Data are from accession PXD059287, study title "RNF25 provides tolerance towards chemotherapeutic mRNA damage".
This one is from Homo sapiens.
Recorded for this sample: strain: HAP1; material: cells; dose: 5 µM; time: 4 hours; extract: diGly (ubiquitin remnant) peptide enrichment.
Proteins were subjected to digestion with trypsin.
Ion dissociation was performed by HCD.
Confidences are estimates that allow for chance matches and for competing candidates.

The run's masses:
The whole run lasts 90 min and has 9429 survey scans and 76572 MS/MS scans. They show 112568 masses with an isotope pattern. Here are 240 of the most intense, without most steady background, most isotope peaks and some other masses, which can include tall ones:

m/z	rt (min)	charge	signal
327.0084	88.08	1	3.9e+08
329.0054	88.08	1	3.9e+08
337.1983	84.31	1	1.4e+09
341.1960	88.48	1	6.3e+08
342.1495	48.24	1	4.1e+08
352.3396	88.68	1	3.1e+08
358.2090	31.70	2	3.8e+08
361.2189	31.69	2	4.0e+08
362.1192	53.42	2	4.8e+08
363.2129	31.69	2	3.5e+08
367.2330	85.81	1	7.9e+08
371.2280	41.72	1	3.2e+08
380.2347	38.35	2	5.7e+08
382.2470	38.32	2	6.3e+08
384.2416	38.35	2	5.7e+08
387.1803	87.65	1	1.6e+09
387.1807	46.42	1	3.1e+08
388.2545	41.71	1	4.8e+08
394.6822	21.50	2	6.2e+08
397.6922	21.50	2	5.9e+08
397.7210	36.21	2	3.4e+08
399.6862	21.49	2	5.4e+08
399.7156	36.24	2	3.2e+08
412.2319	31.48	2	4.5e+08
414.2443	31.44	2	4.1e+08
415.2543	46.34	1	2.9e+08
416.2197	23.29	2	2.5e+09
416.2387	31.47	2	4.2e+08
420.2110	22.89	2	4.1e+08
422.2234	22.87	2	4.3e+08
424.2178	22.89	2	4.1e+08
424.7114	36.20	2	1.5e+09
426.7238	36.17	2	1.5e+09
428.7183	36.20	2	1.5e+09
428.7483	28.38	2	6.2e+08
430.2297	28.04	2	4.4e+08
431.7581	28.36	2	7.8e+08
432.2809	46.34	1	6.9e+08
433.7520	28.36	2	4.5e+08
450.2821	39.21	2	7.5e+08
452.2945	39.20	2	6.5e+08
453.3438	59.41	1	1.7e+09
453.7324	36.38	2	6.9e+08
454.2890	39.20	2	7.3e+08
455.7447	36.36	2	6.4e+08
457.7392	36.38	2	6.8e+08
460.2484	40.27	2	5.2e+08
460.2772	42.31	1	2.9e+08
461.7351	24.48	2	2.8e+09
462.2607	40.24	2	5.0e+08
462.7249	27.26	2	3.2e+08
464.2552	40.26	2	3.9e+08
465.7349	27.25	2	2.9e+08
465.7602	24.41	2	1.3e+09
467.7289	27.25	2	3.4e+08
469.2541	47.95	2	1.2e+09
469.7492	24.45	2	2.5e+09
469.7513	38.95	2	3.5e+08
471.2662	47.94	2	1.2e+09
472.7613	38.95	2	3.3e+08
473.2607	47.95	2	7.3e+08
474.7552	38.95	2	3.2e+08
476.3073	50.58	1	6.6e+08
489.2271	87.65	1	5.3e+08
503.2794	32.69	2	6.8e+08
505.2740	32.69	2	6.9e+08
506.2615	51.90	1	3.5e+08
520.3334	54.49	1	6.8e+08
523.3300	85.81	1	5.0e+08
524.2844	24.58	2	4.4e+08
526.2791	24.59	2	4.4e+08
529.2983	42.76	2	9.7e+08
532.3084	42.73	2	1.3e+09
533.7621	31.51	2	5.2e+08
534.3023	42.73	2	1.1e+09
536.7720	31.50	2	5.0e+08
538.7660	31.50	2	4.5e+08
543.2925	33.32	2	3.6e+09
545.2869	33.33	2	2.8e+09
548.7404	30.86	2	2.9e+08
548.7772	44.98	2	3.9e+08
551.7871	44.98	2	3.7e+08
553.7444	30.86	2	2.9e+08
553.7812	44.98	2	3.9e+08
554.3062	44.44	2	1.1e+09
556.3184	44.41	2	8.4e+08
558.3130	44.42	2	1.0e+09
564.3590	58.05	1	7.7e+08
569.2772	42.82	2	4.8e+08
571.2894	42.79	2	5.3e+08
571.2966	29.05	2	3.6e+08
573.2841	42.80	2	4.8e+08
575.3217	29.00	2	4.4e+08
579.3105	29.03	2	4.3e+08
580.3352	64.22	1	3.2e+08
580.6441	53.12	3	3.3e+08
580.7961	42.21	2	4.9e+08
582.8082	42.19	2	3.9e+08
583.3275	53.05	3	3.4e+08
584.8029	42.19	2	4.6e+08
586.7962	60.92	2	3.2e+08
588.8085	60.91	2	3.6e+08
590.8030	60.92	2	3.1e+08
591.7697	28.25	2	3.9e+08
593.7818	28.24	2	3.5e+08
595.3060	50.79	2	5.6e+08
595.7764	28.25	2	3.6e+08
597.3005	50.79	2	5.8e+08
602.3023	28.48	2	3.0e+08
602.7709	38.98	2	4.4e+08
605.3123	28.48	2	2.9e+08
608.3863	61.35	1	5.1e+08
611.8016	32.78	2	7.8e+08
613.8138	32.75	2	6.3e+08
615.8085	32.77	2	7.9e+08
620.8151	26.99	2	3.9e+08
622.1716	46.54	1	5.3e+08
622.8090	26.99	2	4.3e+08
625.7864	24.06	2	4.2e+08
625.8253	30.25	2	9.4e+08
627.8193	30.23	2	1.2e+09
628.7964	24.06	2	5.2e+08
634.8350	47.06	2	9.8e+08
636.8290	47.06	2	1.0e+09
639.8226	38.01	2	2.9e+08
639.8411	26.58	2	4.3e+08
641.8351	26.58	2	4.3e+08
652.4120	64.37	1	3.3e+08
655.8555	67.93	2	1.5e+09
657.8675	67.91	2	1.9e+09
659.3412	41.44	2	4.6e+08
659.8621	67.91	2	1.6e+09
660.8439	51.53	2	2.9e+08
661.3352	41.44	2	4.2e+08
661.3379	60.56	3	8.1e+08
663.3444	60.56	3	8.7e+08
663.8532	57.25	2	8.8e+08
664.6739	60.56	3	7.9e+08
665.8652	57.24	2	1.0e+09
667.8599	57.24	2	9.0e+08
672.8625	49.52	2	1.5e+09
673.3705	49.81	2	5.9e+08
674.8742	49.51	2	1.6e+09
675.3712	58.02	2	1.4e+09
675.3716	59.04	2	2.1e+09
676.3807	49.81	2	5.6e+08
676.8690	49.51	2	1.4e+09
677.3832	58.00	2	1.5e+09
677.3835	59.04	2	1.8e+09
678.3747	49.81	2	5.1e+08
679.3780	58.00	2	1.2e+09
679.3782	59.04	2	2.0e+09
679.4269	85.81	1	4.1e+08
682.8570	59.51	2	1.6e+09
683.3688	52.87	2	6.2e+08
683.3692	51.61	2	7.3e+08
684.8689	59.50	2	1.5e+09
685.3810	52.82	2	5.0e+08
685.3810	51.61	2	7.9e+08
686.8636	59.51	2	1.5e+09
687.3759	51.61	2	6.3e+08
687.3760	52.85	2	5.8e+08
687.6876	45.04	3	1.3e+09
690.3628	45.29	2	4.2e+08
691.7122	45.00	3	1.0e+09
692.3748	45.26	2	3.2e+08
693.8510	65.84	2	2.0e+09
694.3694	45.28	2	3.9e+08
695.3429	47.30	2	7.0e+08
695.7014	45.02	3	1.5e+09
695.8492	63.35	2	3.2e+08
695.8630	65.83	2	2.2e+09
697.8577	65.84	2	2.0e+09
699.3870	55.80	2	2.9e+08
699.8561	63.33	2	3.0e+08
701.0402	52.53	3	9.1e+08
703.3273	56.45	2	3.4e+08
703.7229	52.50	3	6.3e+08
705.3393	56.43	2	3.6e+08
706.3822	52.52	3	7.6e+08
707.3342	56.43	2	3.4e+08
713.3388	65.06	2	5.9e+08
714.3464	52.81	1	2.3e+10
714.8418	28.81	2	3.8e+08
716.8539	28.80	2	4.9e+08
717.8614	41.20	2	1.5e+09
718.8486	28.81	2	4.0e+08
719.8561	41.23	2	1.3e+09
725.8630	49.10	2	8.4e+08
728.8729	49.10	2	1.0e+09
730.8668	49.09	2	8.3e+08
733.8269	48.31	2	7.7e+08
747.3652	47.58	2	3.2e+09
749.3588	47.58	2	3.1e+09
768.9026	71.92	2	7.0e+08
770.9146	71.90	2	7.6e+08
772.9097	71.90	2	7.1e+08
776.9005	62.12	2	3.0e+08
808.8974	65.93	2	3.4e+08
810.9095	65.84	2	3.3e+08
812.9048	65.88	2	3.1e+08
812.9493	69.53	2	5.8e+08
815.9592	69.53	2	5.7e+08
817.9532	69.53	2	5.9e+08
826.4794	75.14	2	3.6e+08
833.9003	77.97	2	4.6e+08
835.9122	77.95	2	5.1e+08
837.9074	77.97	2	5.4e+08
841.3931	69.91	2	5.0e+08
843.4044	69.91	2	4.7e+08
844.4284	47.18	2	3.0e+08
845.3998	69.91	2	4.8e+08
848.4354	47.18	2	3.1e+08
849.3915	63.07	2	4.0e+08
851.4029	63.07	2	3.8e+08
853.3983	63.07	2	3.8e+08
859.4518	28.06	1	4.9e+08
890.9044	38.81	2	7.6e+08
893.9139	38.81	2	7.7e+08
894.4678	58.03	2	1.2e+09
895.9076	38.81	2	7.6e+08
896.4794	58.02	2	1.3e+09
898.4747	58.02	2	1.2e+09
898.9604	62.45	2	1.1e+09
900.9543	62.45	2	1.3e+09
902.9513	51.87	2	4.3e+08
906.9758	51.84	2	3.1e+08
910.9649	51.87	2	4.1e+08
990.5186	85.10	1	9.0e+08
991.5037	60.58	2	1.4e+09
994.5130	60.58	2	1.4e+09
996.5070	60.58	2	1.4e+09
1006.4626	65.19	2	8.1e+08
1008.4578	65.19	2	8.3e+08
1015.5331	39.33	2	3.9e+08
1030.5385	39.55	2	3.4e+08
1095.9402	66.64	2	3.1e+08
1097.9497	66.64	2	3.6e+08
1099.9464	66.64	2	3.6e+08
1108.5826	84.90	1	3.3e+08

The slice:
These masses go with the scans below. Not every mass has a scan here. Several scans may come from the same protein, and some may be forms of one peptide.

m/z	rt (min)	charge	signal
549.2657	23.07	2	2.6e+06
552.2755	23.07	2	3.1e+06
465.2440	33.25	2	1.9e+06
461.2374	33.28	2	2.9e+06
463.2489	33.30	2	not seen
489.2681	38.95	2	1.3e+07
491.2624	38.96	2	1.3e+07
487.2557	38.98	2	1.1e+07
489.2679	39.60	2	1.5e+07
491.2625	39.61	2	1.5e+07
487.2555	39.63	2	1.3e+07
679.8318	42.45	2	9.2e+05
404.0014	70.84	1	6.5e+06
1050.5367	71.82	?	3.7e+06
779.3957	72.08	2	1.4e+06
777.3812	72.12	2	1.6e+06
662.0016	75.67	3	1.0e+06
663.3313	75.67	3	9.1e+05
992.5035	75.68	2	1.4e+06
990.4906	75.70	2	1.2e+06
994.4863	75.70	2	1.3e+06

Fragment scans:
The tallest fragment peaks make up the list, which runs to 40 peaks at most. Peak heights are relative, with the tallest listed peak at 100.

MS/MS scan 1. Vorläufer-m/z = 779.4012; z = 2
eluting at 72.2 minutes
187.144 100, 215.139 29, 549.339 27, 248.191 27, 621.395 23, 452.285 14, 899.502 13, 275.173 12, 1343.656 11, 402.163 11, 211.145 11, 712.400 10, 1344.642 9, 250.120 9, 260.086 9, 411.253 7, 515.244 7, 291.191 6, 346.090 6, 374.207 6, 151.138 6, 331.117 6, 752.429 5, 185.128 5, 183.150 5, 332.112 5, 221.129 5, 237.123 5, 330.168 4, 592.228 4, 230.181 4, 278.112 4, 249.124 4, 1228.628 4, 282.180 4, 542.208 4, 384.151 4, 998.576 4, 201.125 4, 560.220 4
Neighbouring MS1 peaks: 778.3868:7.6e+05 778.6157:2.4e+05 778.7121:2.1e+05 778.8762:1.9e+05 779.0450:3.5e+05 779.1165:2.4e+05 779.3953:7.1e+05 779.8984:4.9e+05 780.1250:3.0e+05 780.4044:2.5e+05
Fragment assignments: 151.138 -> y1; 248.191 -> y2; 411.253 -> y3; 621.395 -> y5; 752.429 -> y6; 899.502 -> y7; 998.576 -> y8; 1228.628 -> y10; 1343.656 -> y11; 215.139 -> b2; 330.168 -> b3; 560.220 -> b5; 230.181 -> y2-18; 542.208 -> b5-18; 187.144 -> a2; 183.150 -> internal PL-28; 211.145 -> internal PL; 346.090 -> internal DDD; 374.207 -> internal PLY
Likeliest peptide: TLDDDVFMPLYPK(+4.03)
Conf.: high
Close rivals: none
From: PAX3- and PAX7-binding protein 1 (PAXBP1, Q9Y5B6)

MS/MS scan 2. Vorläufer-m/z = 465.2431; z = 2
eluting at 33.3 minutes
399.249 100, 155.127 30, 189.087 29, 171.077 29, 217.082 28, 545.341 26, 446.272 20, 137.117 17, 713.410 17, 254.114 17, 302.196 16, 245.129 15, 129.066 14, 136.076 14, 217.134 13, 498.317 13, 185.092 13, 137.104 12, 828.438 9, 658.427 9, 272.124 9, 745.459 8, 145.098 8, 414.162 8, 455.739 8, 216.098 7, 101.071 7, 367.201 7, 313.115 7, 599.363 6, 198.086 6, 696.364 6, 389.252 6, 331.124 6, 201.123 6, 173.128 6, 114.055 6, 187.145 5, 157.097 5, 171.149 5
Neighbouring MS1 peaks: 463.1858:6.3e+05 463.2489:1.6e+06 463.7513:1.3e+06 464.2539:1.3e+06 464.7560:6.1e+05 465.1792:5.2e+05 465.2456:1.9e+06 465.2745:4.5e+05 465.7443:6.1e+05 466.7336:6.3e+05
Fragment assignments: 155.127 -> y1; 302.196 -> y2; 399.249 -> y3; 498.317 -> y4; 599.363 -> y5; 713.410 -> y6; 828.438 -> y7; 217.082 -> b2; 331.124 -> b3; 137.117 -> y1-18; 313.115 -> b3-18; 414.162 -> b4-18; 189.087 -> a2; 173.128 -> internal TV-28; 198.086 -> internal NT-18; 201.123 -> internal TV; 216.098 -> internal NT; 217.134 -> internal PF-28; 245.129 -> internal PF
Likeliest peptide: TDNTVPFK(+8.01)
Conf.: very high
Close rivals: none
From: PAX3- and PAX7-binding protein 1 (PAXBP1, Q9Y5B6)

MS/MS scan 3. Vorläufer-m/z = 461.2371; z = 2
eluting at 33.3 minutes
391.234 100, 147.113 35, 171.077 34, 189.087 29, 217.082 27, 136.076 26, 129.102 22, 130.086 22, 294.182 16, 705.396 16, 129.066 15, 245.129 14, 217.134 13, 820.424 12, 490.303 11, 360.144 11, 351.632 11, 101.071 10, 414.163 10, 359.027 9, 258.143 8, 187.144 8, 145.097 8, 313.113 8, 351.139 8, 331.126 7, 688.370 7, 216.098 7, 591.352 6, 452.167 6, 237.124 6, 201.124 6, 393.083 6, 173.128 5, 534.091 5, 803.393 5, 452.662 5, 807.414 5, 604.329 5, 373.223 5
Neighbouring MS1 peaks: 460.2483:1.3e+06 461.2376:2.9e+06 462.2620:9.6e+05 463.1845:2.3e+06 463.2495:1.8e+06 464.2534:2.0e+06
Relative to scan 2, this peptide measures about 8.01 Da lighter. The peaks in common include scan 2's b2 and b3. Moved by the same mass: scan 2's y1 to 147.113, y2 to 294.182, y3 to 391.234, y4 to 490.303, y5 to 591.352.
Fragment assignments: 147.113 -> y1; 294.182 -> y2; 391.234 -> y3; 490.303 -> y4; 591.352 -> y5; 705.396 -> y6; 820.424 -> y7; 217.082 -> b2; 331.126 -> b3; 129.102 -> y1-18; 130.086 -> y1-17; 373.223 -> y3-18; 688.370 -> y6-17; 803.393 -> y7-17; 313.113 -> b3-18; 414.163 -> b4-18; 189.087 -> a2; 173.128 -> internal TV-28; 201.124 -> internal TV; 216.098 -> internal NT; 217.134 -> internal PF-28; 245.129 -> internal PF
Likeliest peptide: TDNTVPFK
Conf.: very high
Close rivals: none
From: PAX3- and PAX7-binding protein 1 (PAXBP1, Q9Y5B6)

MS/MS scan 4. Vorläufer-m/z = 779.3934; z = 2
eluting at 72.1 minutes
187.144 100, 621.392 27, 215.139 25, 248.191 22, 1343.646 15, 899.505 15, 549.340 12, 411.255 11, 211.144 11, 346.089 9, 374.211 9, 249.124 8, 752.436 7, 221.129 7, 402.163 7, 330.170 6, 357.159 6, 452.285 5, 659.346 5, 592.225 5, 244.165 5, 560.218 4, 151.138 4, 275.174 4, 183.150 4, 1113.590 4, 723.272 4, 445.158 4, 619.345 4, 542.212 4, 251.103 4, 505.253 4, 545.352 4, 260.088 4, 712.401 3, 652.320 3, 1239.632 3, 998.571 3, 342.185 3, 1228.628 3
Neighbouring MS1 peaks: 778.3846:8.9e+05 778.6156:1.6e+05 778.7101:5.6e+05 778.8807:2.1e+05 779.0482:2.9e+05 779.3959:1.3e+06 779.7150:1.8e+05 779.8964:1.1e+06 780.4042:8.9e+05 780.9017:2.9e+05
The same precursor as scan 1 and at about the same time. Recurring here: scan 1's y2, y3, y5, y6, y7, y8, y10 and y11.
Fragment assignments: 151.138 -> y1; 248.191 -> y2; 411.255 -> y3; 621.392 -> y5; 752.436 -> y6; 899.505 -> y7; 998.571 -> y8; 1113.590 -> y9; 1228.628 -> y10; 1343.646 -> y11; 215.139 -> b2; 330.170 -> b3; 560.218 -> b5; 542.212 -> b5-18; 187.144 -> a2; 183.150 -> internal PL-28; 211.144 -> internal PL; 342.185 -> internal MPL; 346.089 -> internal DDD; 374.211 -> internal PLY; 445.158 -> internal DDDV
Likeliest peptide: TLDDDVFMPLYPK(+4.03)
Conf.: very high
Close rivals: none
From: PAX3- and PAX7-binding protein 1 (PAXBP1, Q9Y5B6)

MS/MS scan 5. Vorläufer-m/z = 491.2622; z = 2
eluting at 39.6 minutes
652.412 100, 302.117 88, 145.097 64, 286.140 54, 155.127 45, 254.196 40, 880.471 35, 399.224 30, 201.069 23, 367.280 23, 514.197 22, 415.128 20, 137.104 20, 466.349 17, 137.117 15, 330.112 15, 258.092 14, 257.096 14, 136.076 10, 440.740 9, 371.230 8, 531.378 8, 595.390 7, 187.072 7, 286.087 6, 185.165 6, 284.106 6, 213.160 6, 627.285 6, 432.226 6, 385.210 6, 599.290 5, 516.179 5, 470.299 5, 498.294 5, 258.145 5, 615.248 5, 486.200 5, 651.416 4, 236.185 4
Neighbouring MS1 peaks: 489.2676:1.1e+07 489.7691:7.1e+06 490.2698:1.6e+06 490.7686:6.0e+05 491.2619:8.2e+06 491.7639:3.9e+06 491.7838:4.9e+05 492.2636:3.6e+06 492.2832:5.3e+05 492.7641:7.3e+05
Fragment assignments: 155.127 -> y1; 254.196 -> y2; 367.280 -> y3; 466.349 -> y4; 595.390 -> y5; 652.412 -> y6; 880.471 -> y7; 440.740 -> y7^2; 330.112 -> b2; 516.179 -> b4; 615.248 -> b5; 137.117 -> y1-18; 236.185 -> y2-18; 432.226 -> y7-17^2; 302.117 -> a2; 185.165 -> internal VI-28; 187.072 -> internal GE; 213.160 -> internal VI; 258.092 -> internal C[+125.0477]G-28; 286.087 -> internal C[+125.0477]G; 286.140 -> internal GEV; 399.224 -> internal GEVI; 415.128 -> internal C[+125.0477]GE; 514.197 -> internal C[+125.0477]GEV
Likeliest peptide: TC[+125.0477]GEVIVK[+8.0142]
Conf.: high
Close rivals: none
From: Zinc finger protein 281 (ZNF281, Q9Y2X9)

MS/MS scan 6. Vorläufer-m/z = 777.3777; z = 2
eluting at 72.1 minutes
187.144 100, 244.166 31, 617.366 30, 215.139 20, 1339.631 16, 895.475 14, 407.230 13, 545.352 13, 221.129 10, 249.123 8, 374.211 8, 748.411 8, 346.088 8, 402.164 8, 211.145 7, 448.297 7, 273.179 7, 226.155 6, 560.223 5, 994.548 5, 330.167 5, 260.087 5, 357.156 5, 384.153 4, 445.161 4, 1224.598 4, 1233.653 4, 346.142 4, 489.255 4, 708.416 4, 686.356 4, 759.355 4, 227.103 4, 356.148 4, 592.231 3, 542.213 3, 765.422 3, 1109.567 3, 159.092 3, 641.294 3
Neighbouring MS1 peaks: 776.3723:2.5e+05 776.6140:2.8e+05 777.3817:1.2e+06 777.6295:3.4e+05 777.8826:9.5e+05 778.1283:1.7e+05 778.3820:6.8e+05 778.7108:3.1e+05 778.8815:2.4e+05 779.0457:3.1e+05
Relative to scan 4, this peptide measures about 4.03 Da lighter. Shared peaks include that scan's b2, b3 and b5. Moved by the same mass: that scan's y2 to 244.166, y3 to 407.230, y5 to 617.366, y6 to 748.411, y7 to 895.475.
Fragment assignments: 244.166 -> y2; 407.230 -> y3; 617.366 -> y5; 748.411 -> y6; 895.475 -> y7; 994.548 -> y8; 1109.567 -> y9; 1224.598 -> y10; 1339.631 -> y11; 215.139 -> b2; 330.167 -> b3; 560.223 -> b5; 226.155 -> y2-18; 542.213 -> b5-18; 187.144 -> a2; 211.145 -> internal PL; 346.088 -> internal DDD; 374.211 -> internal PLY; 445.161 -> internal DDDV; 489.255 -> internal FMPL
Likeliest peptide: TLDDDVFMPLYPK
Conf.: very high
Close rivals: none
From: PAX3- and PAX7-binding protein 1 (PAXBP1, Q9Y5B6)

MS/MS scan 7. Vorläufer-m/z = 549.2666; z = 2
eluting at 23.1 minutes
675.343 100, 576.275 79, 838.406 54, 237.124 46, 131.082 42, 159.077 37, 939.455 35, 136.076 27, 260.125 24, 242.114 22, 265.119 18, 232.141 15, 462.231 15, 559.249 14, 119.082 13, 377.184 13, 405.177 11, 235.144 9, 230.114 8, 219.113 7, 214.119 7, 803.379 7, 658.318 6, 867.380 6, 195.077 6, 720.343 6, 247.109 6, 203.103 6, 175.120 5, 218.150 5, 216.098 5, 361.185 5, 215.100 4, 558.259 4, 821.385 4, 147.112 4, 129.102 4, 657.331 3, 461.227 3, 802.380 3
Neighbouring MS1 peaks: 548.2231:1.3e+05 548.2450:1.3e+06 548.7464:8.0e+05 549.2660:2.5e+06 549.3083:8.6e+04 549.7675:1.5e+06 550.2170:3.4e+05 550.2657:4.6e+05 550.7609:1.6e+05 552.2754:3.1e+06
Fragment assignments: 175.120 -> y1; 232.141 -> y2; 361.185 -> y3; 462.231 -> y4; 576.275 -> y5; 675.343 -> y6; 838.406 -> y7; 939.455 -> y8; 159.077 -> b2; 260.125 -> b3; 558.259 -> y5-18; 559.249 -> y5-17; 657.331 -> y6-18; 658.318 -> y6-17; 821.385 -> y7-17; 461.227 -> y8-18^2; 242.114 -> b3-18; 405.177 -> b4-18; 131.082 -> a2; 214.119 -> internal VN; 216.098 -> internal NT; 237.124 -> internal TY-28; 247.109 -> internal TY-18; 265.119 -> internal TY; 377.184 -> internal YVN; 136.076 -> imm Y
Likeliest peptide: SATYVNTEGR
Conf.: very high
Close rivals: none
From: NADH-ubiquinone oxidoreductase 75 kDa subunit, mitochondrial (NDUFS1, P28331)

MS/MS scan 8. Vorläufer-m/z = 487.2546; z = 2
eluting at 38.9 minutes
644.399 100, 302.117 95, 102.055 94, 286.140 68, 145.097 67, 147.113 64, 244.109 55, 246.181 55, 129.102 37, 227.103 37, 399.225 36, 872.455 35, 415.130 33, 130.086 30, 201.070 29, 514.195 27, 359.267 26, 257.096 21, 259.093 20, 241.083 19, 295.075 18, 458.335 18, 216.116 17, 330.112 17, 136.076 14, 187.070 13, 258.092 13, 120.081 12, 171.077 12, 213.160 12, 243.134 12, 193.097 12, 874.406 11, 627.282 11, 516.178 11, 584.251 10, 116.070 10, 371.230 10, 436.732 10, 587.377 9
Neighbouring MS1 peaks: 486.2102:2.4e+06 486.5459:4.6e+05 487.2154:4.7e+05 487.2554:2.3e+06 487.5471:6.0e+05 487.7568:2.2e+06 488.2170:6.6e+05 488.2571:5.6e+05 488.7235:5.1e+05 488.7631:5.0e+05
Compared with scan 5, the neutral mass is about 8.02 Da lighter. The peaks in common include scan 5's b2 and b4. Moved by the same mass: that scan's y1 to 147.113, y2 to 246.181, y3 to 359.267, y4 to 458.335, y5 to 587.377.
Fragment assignments: 147.113 -> y1; 246.181 -> y2; 359.267 -> y3; 458.335 -> y4; 587.377 -> y5; 644.399 -> y6; 872.455 -> y7; 436.732 -> y7^2; 330.112 -> b2; 516.178 -> b4; 129.102 -> y1-18; 130.086 -> y1-17; 302.117 -> a2; 286.140 -> internal GEV; 399.225 -> internal GEVI; 415.130 -> internal C[+125.0477]GE; 514.195 -> internal C[+125.0477]GEV; 102.055 -> imm E
Likeliest peptide: TC[+125.0477]GEVIVK
Conf.: high
Close rivals: none
From: Zinc finger protein 281 (ZNF281, Q9Y2X9)

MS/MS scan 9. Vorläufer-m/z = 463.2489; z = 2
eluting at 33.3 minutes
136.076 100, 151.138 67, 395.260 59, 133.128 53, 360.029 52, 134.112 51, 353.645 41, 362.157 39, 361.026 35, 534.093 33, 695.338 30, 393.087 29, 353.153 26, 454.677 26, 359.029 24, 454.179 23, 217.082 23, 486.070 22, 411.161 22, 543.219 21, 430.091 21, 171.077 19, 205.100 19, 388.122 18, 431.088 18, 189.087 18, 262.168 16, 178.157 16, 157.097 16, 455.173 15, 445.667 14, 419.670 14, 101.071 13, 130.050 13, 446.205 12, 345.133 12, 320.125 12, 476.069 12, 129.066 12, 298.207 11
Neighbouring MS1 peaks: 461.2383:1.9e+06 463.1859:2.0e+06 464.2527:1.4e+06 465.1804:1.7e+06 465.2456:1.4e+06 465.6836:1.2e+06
Compared with scan 3, this peptide measures about 4.02 Da heavier. Recurring here: that scan's b2. Shifted by that mass: that scan's y1 to 151.138, y2 to 298.207, y3 to 395.260.
Fragment assignments: 151.138 -> y1; 298.207 -> y2; 395.260 -> y3; 217.082 -> b2; 133.128 -> y1-18; 134.112 -> y1-17; 189.087 -> a2
Likeliest peptide: TDNTVPFK(+4.03)
Conf.: very high
Close rivals: none
From: PAX3- and PAX7-binding protein 1 (PAXBP1, Q9Y5B6)

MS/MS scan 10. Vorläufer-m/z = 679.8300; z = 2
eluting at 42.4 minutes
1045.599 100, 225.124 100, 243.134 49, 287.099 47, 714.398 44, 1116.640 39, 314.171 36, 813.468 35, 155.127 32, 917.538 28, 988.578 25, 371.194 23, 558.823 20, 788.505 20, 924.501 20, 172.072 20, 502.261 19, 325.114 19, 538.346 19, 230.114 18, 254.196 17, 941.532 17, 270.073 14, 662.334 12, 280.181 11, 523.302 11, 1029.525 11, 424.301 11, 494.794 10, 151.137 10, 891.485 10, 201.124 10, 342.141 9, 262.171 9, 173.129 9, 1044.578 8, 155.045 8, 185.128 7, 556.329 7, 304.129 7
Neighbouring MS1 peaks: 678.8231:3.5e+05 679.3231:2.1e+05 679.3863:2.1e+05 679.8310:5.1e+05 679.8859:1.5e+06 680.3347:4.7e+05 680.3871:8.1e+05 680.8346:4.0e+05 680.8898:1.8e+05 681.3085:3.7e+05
Fragment assignments: 151.137 -> y1; 280.181 -> y2; 556.329 -> y4; 714.398 -> y6; 813.468 -> y7; 941.532 -> y8; 172.072 -> b2; 287.099 -> b3; 262.171 -> y2-18; 924.501 -> y8-17; 155.045 -> b2-17; 270.073 -> b3-17
Likeliest peptide: GNDMQVGTYIEK(+4.03)
Conf.: very high
Close rivals: none
From: NADH-ubiquinone oxidoreductase 75 kDa subunit, mitochondrial (NDUFS1, P28331)

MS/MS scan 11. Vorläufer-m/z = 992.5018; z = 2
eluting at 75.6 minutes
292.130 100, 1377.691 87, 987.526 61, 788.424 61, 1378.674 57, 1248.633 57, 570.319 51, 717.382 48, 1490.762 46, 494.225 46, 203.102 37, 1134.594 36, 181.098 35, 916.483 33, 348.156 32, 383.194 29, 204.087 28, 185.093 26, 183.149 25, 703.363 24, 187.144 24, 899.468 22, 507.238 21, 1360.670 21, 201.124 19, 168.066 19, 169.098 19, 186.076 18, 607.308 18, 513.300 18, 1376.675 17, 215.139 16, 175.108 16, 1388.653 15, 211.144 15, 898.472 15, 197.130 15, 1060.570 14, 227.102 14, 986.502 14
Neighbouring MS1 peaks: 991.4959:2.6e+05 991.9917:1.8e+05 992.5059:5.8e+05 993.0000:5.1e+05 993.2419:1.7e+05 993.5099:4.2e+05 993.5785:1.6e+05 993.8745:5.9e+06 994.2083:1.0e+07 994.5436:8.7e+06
Fragment assignments: 513.300 -> y4; 570.319 -> y5; 717.382 -> y6; 788.424 -> y7; 916.483 -> y8; 987.526 -> y9; 1134.594 -> y10; 1248.633 -> y11; 1377.691 -> y12; 1490.762 -> y13; 203.102 -> b2; 494.225 -> b4; 607.308 -> b5; 898.472 -> y8-18; 899.468 -> y8-17; 1360.670 -> y12-17; 185.093 -> b2-18; 348.156 -> b3-18; 175.108 -> a2; 292.130 -> internal YQ
Likeliest peptide: TTYQIENFAQAFGSQFK(+4.03)
Conf.: high
Close rivals: none
From: Zinc finger protein 281 (ZNF281, Q9Y2X9)

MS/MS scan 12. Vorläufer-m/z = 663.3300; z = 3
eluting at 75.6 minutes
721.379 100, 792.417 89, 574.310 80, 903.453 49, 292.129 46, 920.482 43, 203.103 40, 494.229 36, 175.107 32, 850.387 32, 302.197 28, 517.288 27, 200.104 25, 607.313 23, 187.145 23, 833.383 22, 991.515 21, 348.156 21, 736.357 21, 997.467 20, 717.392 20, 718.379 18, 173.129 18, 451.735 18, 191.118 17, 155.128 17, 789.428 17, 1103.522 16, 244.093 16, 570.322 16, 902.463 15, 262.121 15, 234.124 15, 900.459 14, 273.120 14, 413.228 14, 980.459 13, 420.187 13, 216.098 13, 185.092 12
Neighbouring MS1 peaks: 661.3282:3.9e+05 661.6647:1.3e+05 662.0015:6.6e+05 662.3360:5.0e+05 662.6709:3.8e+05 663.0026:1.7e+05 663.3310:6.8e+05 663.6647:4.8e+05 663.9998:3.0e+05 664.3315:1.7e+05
Compared with scan 11, this peptide measures about 3.98 Da heavier. The peaks in common include scan 11's b2, b4 and b5. Moved by the same mass: scan 11's y4 to 517.288, y5 to 574.310, y6 to 721.379, y7 to 792.417, y8 to 920.482.
Fragment assignments: 155.128 -> y1; 302.197 -> y2; 517.288 -> y4; 574.310 -> y5; 721.379 -> y6; 792.417 -> y7; 920.482 -> y8; 991.515 -> y9; 203.103 -> b2; 494.229 -> b4; 607.313 -> b5; 736.357 -> b6; 997.467 -> b8; 413.228 -> y3-17; 902.463 -> y8-18; 903.453 -> y8-17; 451.735 -> y8-18^2; 185.092 -> b2-18; 348.156 -> b3-18; 175.107 -> a2; 200.104 -> internal AQ; 216.098 -> internal SQ; 234.124 -> internal NF-28; 244.093 -> internal EN; 262.121 -> internal NF; 273.120 -> internal GSQ; 292.129 -> internal YQ; 420.187 -> internal FGSQ
Likeliest peptide: TTYQIENFAQAFGSQFK(+8.01)
Conf.: very high
Close rivals: none
From: Zinc finger protein 281 (ZNF281, Q9Y2X9)

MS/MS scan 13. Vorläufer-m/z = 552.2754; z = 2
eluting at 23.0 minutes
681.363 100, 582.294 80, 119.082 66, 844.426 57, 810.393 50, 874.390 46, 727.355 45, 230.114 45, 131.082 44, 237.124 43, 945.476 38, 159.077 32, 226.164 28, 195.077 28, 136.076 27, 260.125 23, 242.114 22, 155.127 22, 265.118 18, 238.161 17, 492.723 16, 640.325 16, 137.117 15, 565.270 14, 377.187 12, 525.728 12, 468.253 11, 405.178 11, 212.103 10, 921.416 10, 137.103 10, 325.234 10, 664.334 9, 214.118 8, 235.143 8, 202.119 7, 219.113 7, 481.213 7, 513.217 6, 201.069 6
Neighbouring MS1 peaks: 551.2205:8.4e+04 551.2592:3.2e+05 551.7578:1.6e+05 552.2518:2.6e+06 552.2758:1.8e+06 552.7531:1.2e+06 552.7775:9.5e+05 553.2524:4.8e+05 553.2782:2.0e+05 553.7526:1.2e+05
Relative to scan 7, the neutral mass is about 6.02 Da heavier. Shared peaks include scan 7's b2 and b3. Moved by the same mass: that scan's y2 to 238.161, y4 to 468.253, y5 to 582.294, y6 to 681.363, y7 to 844.426.
Fragment assignments: 238.161 -> y2; 468.253 -> y4; 582.294 -> y5; 681.363 -> y6; 844.426 -> y7; 945.476 -> y8; 159.077 -> b2; 260.125 -> b3; 565.270 -> y5-17; 664.334 -> y6-17; 242.114 -> b3-18; 405.178 -> b4-18; 131.082 -> a2; 214.118 -> internal VN; 237.124 -> internal TY-28; 265.118 -> internal TY; 136.076 -> imm Y
Likeliest peptide: SATYVNTEGR(+6.02)
Conf.: very high
Close rivals: none
From: NADH-ubiquinone oxidoreductase 75 kDa subunit, mitochondrial (NDUFS1, P28331)

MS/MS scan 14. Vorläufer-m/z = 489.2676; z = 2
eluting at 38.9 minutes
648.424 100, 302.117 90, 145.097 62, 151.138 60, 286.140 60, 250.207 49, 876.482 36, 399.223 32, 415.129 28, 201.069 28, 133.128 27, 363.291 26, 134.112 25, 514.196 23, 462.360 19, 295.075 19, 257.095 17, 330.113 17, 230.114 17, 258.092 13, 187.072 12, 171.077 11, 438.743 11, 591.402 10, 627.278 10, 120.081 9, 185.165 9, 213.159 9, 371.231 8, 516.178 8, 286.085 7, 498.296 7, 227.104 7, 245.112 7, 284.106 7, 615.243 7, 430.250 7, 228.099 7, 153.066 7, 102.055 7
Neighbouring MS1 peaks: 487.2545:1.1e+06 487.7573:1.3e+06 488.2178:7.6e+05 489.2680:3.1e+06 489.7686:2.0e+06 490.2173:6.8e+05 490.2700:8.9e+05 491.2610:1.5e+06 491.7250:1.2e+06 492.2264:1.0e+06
Relative to scan 8, the neutral mass is about 4.03 Da heavier. The peaks in common include that scan's b2 and b4. Shifted by that mass: scan 8's y1 to 151.138, y2 to 250.207, y3 to 363.291, y4 to 462.360, y5 to 591.402.
Fragment assignments: 151.138 -> y1; 250.207 -> y2; 363.291 -> y3; 462.360 -> y4; 591.402 -> y5; 648.424 -> y6; 876.482 -> y7; 438.743 -> y7^2; 330.113 -> b2; 516.178 -> b4; 615.243 -> b5; 133.128 -> y1-18; 134.112 -> y1-17; 302.117 -> a2; 185.165 -> internal VI-28; 187.072 -> internal GE; 213.159 -> internal VI; 258.092 -> internal C[+125.0477]G-28; 286.085 -> internal C[+125.0477]G; 286.140 -> internal GEV; 399.223 -> internal GEVI; 415.129 -> internal C[+125.0477]GE; 514.196 -> internal C[+125.0477]GEV; 102.055 -> imm E
Likeliest peptide: TC[+125.0477]GEVIVK[+4.0251]
Conf.: high
Close rivals: none
From: Zinc finger protein 281 (ZNF281, Q9Y2X9)

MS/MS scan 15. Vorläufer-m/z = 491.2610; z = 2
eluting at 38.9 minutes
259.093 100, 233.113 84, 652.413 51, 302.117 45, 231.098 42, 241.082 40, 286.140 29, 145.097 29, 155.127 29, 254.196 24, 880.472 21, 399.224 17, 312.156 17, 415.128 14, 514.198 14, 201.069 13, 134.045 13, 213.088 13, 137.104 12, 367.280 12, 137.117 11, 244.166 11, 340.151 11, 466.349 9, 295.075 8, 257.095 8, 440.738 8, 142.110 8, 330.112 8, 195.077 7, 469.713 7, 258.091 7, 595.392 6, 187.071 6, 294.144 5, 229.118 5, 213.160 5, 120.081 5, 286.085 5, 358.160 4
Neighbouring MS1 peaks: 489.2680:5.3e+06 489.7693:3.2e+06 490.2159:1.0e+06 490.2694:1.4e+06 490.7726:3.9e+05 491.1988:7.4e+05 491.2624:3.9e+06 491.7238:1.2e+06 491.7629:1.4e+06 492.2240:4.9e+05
The same precursor as scan 5. Recurring here: scan 5's y1, y2, y3, y4, y5, y6, y7 and y7^2.
Fragment assignments: 155.127 -> y1; 254.196 -> y2; 367.280 -> y3; 466.349 -> y4; 595.392 -> y5; 652.413 -> y6; 880.472 -> y7; 440.738 -> y7^2; 330.112 -> b2; 137.117 -> y1-18; 302.117 -> a2; 286.140 -> internal GEV; 399.224 -> internal GEVI; 415.128 -> internal C[+125.0477]GE; 514.198 -> internal C[+125.0477]GEV
Likeliest peptide: TC[+125.0477]GEVIVK[+8.0142]
Conf.: high
Close rivals: none
From: Zinc finger protein 281 (ZNF281, Q9Y2X9)

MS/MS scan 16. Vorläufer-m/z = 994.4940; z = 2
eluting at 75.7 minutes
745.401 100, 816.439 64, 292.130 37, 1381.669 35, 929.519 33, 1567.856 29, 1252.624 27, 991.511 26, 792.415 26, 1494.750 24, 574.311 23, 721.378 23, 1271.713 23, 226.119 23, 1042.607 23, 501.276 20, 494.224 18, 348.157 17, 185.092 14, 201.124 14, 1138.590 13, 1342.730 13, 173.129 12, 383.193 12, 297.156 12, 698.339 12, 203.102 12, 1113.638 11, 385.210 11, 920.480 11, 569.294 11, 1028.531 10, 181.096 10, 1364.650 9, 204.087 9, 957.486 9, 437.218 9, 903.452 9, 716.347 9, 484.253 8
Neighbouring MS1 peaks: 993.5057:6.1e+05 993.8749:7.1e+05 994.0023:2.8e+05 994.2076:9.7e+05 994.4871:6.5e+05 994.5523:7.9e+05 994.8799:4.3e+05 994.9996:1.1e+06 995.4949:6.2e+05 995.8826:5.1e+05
Same neutral mass as scan 12, at another charge and at about the same time. Shared peaks include scan 12's b2, b4, y5, y6, y7, y8 and y9.
Fragment assignments: 574.311 -> y5; 721.378 -> y6; 792.415 -> y7; 920.480 -> y8; 991.511 -> y9; 1138.590 -> y10; 1252.624 -> y11; 1381.669 -> y12; 1494.750 -> y13; 203.102 -> b2; 494.224 -> b4; 903.452 -> y8-17; 1364.650 -> y12-17; 185.092 -> b2-18; 348.157 -> b3-18; 292.130 -> internal FGS
Likeliest peptide: TTYQIENFAQAFGSQFK(+8.01)
Conf.: high
Close rivals: none
From: Zinc finger protein 281 (ZNF281, Q9Y2X9)

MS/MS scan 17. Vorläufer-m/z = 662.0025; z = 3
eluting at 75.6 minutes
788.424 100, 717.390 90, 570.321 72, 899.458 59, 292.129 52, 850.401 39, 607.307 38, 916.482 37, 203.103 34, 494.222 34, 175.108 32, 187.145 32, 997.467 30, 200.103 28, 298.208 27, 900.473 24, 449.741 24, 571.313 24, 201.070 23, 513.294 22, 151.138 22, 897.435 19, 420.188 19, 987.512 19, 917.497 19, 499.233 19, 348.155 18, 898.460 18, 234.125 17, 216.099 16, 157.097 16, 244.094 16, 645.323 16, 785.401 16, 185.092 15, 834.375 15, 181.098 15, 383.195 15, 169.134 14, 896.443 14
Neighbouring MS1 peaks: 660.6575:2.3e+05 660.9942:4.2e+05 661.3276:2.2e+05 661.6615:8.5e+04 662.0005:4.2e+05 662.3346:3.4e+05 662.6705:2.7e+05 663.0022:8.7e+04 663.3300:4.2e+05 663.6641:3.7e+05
Same neutral mass as scan 11, at another charge and at about the same time. The peaks in common include that scan's b4, b5, y4, y5, y6, y7, y8 and y9.
Fragment assignments: 151.138 -> y1; 298.208 -> y2; 513.294 -> y4; 570.321 -> y5; 717.390 -> y6; 788.424 -> y7; 916.482 -> y8; 987.512 -> y9; 203.103 -> b2; 494.222 -> b4; 607.307 -> b5; 850.401 -> b7; 997.467 -> b8; 898.460 -> y8-18; 899.458 -> y8-17; 449.741 -> y8-18^2; 185.092 -> b2-18; 348.155 -> b3-18; 175.108 -> a2; 200.103 -> internal AQ; 216.099 -> internal SQ; 244.094 -> internal EN; 292.129 -> internal YQ; 420.188 -> internal FGSQ
Likeliest peptide: TTYQIENFAQAFGSQFK(+4.03)
Conf.: high
Close rivals: none
From: Zinc finger protein 281 (ZNF281, Q9Y2X9)

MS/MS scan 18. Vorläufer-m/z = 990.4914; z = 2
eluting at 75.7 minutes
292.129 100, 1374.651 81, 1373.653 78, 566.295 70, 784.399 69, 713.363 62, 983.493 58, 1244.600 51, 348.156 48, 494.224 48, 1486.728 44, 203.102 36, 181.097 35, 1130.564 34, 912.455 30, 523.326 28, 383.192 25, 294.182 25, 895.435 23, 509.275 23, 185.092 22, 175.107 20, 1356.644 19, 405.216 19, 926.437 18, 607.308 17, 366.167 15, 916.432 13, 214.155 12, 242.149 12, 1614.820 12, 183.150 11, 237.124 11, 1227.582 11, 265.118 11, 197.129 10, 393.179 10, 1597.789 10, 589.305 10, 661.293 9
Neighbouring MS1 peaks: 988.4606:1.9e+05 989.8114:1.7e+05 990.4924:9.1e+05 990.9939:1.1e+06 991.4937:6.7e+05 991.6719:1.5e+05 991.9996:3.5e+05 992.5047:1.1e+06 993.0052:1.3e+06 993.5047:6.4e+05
Relative to scan 17, this peptide measures about 4.02 Da lighter. Recurring here: scan 17's b2, b4 and b5. Shifted by that mass: that scan's y2 to 294.182, y4 to 509.275, y5 to 566.295, y6 to 713.363, y7 to 784.399.
Fragment assignments: 294.182 -> y2; 509.275 -> y4; 566.295 -> y5; 713.363 -> y6; 784.399 -> y7; 912.455 -> y8; 983.493 -> y9; 1130.564 -> y10; 1244.600 -> y11; 1373.653 -> y12; 1486.728 -> y13; 1614.820 -> y14; 203.102 -> b2; 366.167 -> b3; 494.224 -> b4; 607.308 -> b5; 405.216 -> y3-17; 895.435 -> y8-17; 1227.582 -> y11-17; 1356.644 -> y12-17; 1597.789 -> y14-17; 185.092 -> b2-18; 348.156 -> b3-18; 589.305 -> b5-18; 175.107 -> a2; 214.155 -> internal QI-28; 237.124 -> internal TY-28; 242.149 -> internal QI; 265.118 -> internal TY; 292.129 -> internal YQ; 393.179 -> internal TYQ; 1374.651 -> y12 M+1
Likeliest peptide: TTYQIENFAQAFGSQFK
Conf.: high
Close rivals: none
From: Zinc finger protein 281 (ZNF281, Q9Y2X9)

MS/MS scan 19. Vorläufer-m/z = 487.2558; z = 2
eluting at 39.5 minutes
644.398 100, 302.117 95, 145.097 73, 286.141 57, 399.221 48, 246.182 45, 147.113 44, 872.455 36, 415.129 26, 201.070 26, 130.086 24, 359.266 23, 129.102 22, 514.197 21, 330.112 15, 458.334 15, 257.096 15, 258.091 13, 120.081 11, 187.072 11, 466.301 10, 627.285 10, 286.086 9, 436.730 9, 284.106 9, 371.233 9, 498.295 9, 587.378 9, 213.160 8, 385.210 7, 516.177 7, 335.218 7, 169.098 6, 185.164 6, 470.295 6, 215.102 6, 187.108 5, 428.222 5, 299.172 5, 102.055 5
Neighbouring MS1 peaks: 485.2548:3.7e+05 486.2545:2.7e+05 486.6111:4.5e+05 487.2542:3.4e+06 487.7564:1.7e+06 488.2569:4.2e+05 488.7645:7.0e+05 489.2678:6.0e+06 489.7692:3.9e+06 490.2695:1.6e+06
Same precursor as scan 8. Recurring here: that scan's y1, y2, y3, y4, y5, y6, y7 and y7^2.
Fragment assignments: 147.113 -> y1; 246.182 -> y2; 359.266 -> y3; 458.334 -> y4; 587.378 -> y5; 644.398 -> y6; 872.455 -> y7; 436.730 -> y7^2; 330.112 -> b2; 516.177 -> b4; 129.102 -> y1-18; 130.086 -> y1-17; 428.222 -> y7-17^2; 302.117 -> a2; 185.164 -> internal VI-28; 187.072 -> internal GE; 213.160 -> internal VI; 258.091 -> internal C[+125.0477]G-28; 286.086 -> internal C[+125.0477]G; 286.141 -> internal GEV; 399.221 -> internal GEVI; 415.129 -> internal C[+125.0477]GE; 514.197 -> internal C[+125.0477]GEV; 102.055 -> imm E
Likeliest peptide: TC[+125.0477]GEVIVK
Conf.: high
Close rivals: none
From: Zinc finger protein 281 (ZNF281, Q9Y2X9)

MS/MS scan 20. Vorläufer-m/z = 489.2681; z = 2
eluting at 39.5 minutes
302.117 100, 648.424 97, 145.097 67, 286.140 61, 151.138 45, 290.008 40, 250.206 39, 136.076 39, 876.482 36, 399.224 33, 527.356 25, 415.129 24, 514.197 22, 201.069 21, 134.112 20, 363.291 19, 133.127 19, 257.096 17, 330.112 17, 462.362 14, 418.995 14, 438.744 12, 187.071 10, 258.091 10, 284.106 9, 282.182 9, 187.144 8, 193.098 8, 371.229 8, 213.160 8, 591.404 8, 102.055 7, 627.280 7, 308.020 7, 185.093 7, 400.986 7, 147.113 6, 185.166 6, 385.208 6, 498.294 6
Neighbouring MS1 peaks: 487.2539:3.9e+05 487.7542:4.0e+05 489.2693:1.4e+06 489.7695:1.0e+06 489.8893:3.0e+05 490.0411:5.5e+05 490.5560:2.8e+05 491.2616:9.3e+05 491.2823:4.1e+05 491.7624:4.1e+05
Same precursor as scan 14. Shared peaks include scan 14's y1, y2, y3, y4, y5, y6, y7 and y7^2.
Fragment assignments: 151.138 -> y1; 250.206 -> y2; 363.291 -> y3; 462.362 -> y4; 591.404 -> y5; 648.424 -> y6; 876.482 -> y7; 438.744 -> y7^2; 330.112 -> b2; 133.127 -> y1-18; 134.112 -> y1-17; 302.117 -> a2; 185.166 -> internal VI-28; 187.071 -> internal GE; 213.160 -> internal VI; 286.140 -> internal GEV; 399.224 -> internal GEVI; 415.129 -> internal C[+125.0477]GE; 514.197 -> internal C[+125.0477]GEV; 102.055 -> imm E
Likeliest peptide: TC[+125.0477]GEVIVK[+4.0251]
Conf.: high
Close rivals: none
From: Zinc finger protein 281 (ZNF281, Q9Y2X9)

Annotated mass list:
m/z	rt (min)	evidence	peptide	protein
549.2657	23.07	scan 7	SATYVNTEGR	NDUFS1
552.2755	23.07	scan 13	SATYVNTEGR(+6.02)	NDUFS1
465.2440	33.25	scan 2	TDNTVPFK(+8.01)	PAXBP1
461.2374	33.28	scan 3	TDNTVPFK	PAXBP1
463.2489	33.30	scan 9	TDNTVPFK(+4.03)	PAXBP1
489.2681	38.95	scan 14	TC[+125.0477]GEVIVK[+4.0251]	ZNF281
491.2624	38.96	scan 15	TC[+125.0477]GEVIVK[+8.0142]	ZNF281
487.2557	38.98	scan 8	TC[+125.0477]GEVIVK	ZNF281
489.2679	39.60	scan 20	TC[+125.0477]GEVIVK[+4.0251]	ZNF281
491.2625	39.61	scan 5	TC[+125.0477]GEVIVK[+8.0142]	ZNF281
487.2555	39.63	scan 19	TC[+125.0477]GEVIVK	ZNF281
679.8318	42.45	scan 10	GNDMQVGTYIEK(+4.03)	NDUFS1
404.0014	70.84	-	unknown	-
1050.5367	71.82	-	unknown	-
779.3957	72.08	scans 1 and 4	TLDDDVFMPLYPK(+4.03)	PAXBP1
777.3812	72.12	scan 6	TLDDDVFMPLYPK	PAXBP1
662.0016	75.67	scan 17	TTYQIENFAQAFGSQFK(+4.03)	ZNF281
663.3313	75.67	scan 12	TTYQIENFAQAFGSQFK(+8.01)	ZNF281
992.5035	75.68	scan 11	TTYQIENFAQAFGSQFK(+4.03)	ZNF281
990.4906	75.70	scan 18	TTYQIENFAQAFGSQFK	ZNF281
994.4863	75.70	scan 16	TTYQIENFAQAFGSQFK(+8.01)	ZNF281

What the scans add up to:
- Scans 1, 2, 3, 4, 6 and 9: 2 peptides of PAX3- and PAX7-binding protein 1 (PAXBP1, Q9Y5B6). These scans cover residues 370-377 and 743-755 of its 917 residues.
- Scans 5, 8, 11, 12, 14, 15, 16, 17, 18, 19 and 20: 2 peptides of Zinc finger protein 281 (ZNF281, Q9Y2X9). These scans cover residues 366-373 and 824-840 of its 895 residues.
- Scans 7, 10 and 13: 2 peptides of NADH-ubiquinone oxidoreductase 75 kDa subunit, mitochondrial (NDUFS1, P28331). These scans cover residues 201-212 and 593-602 of its 727 residues.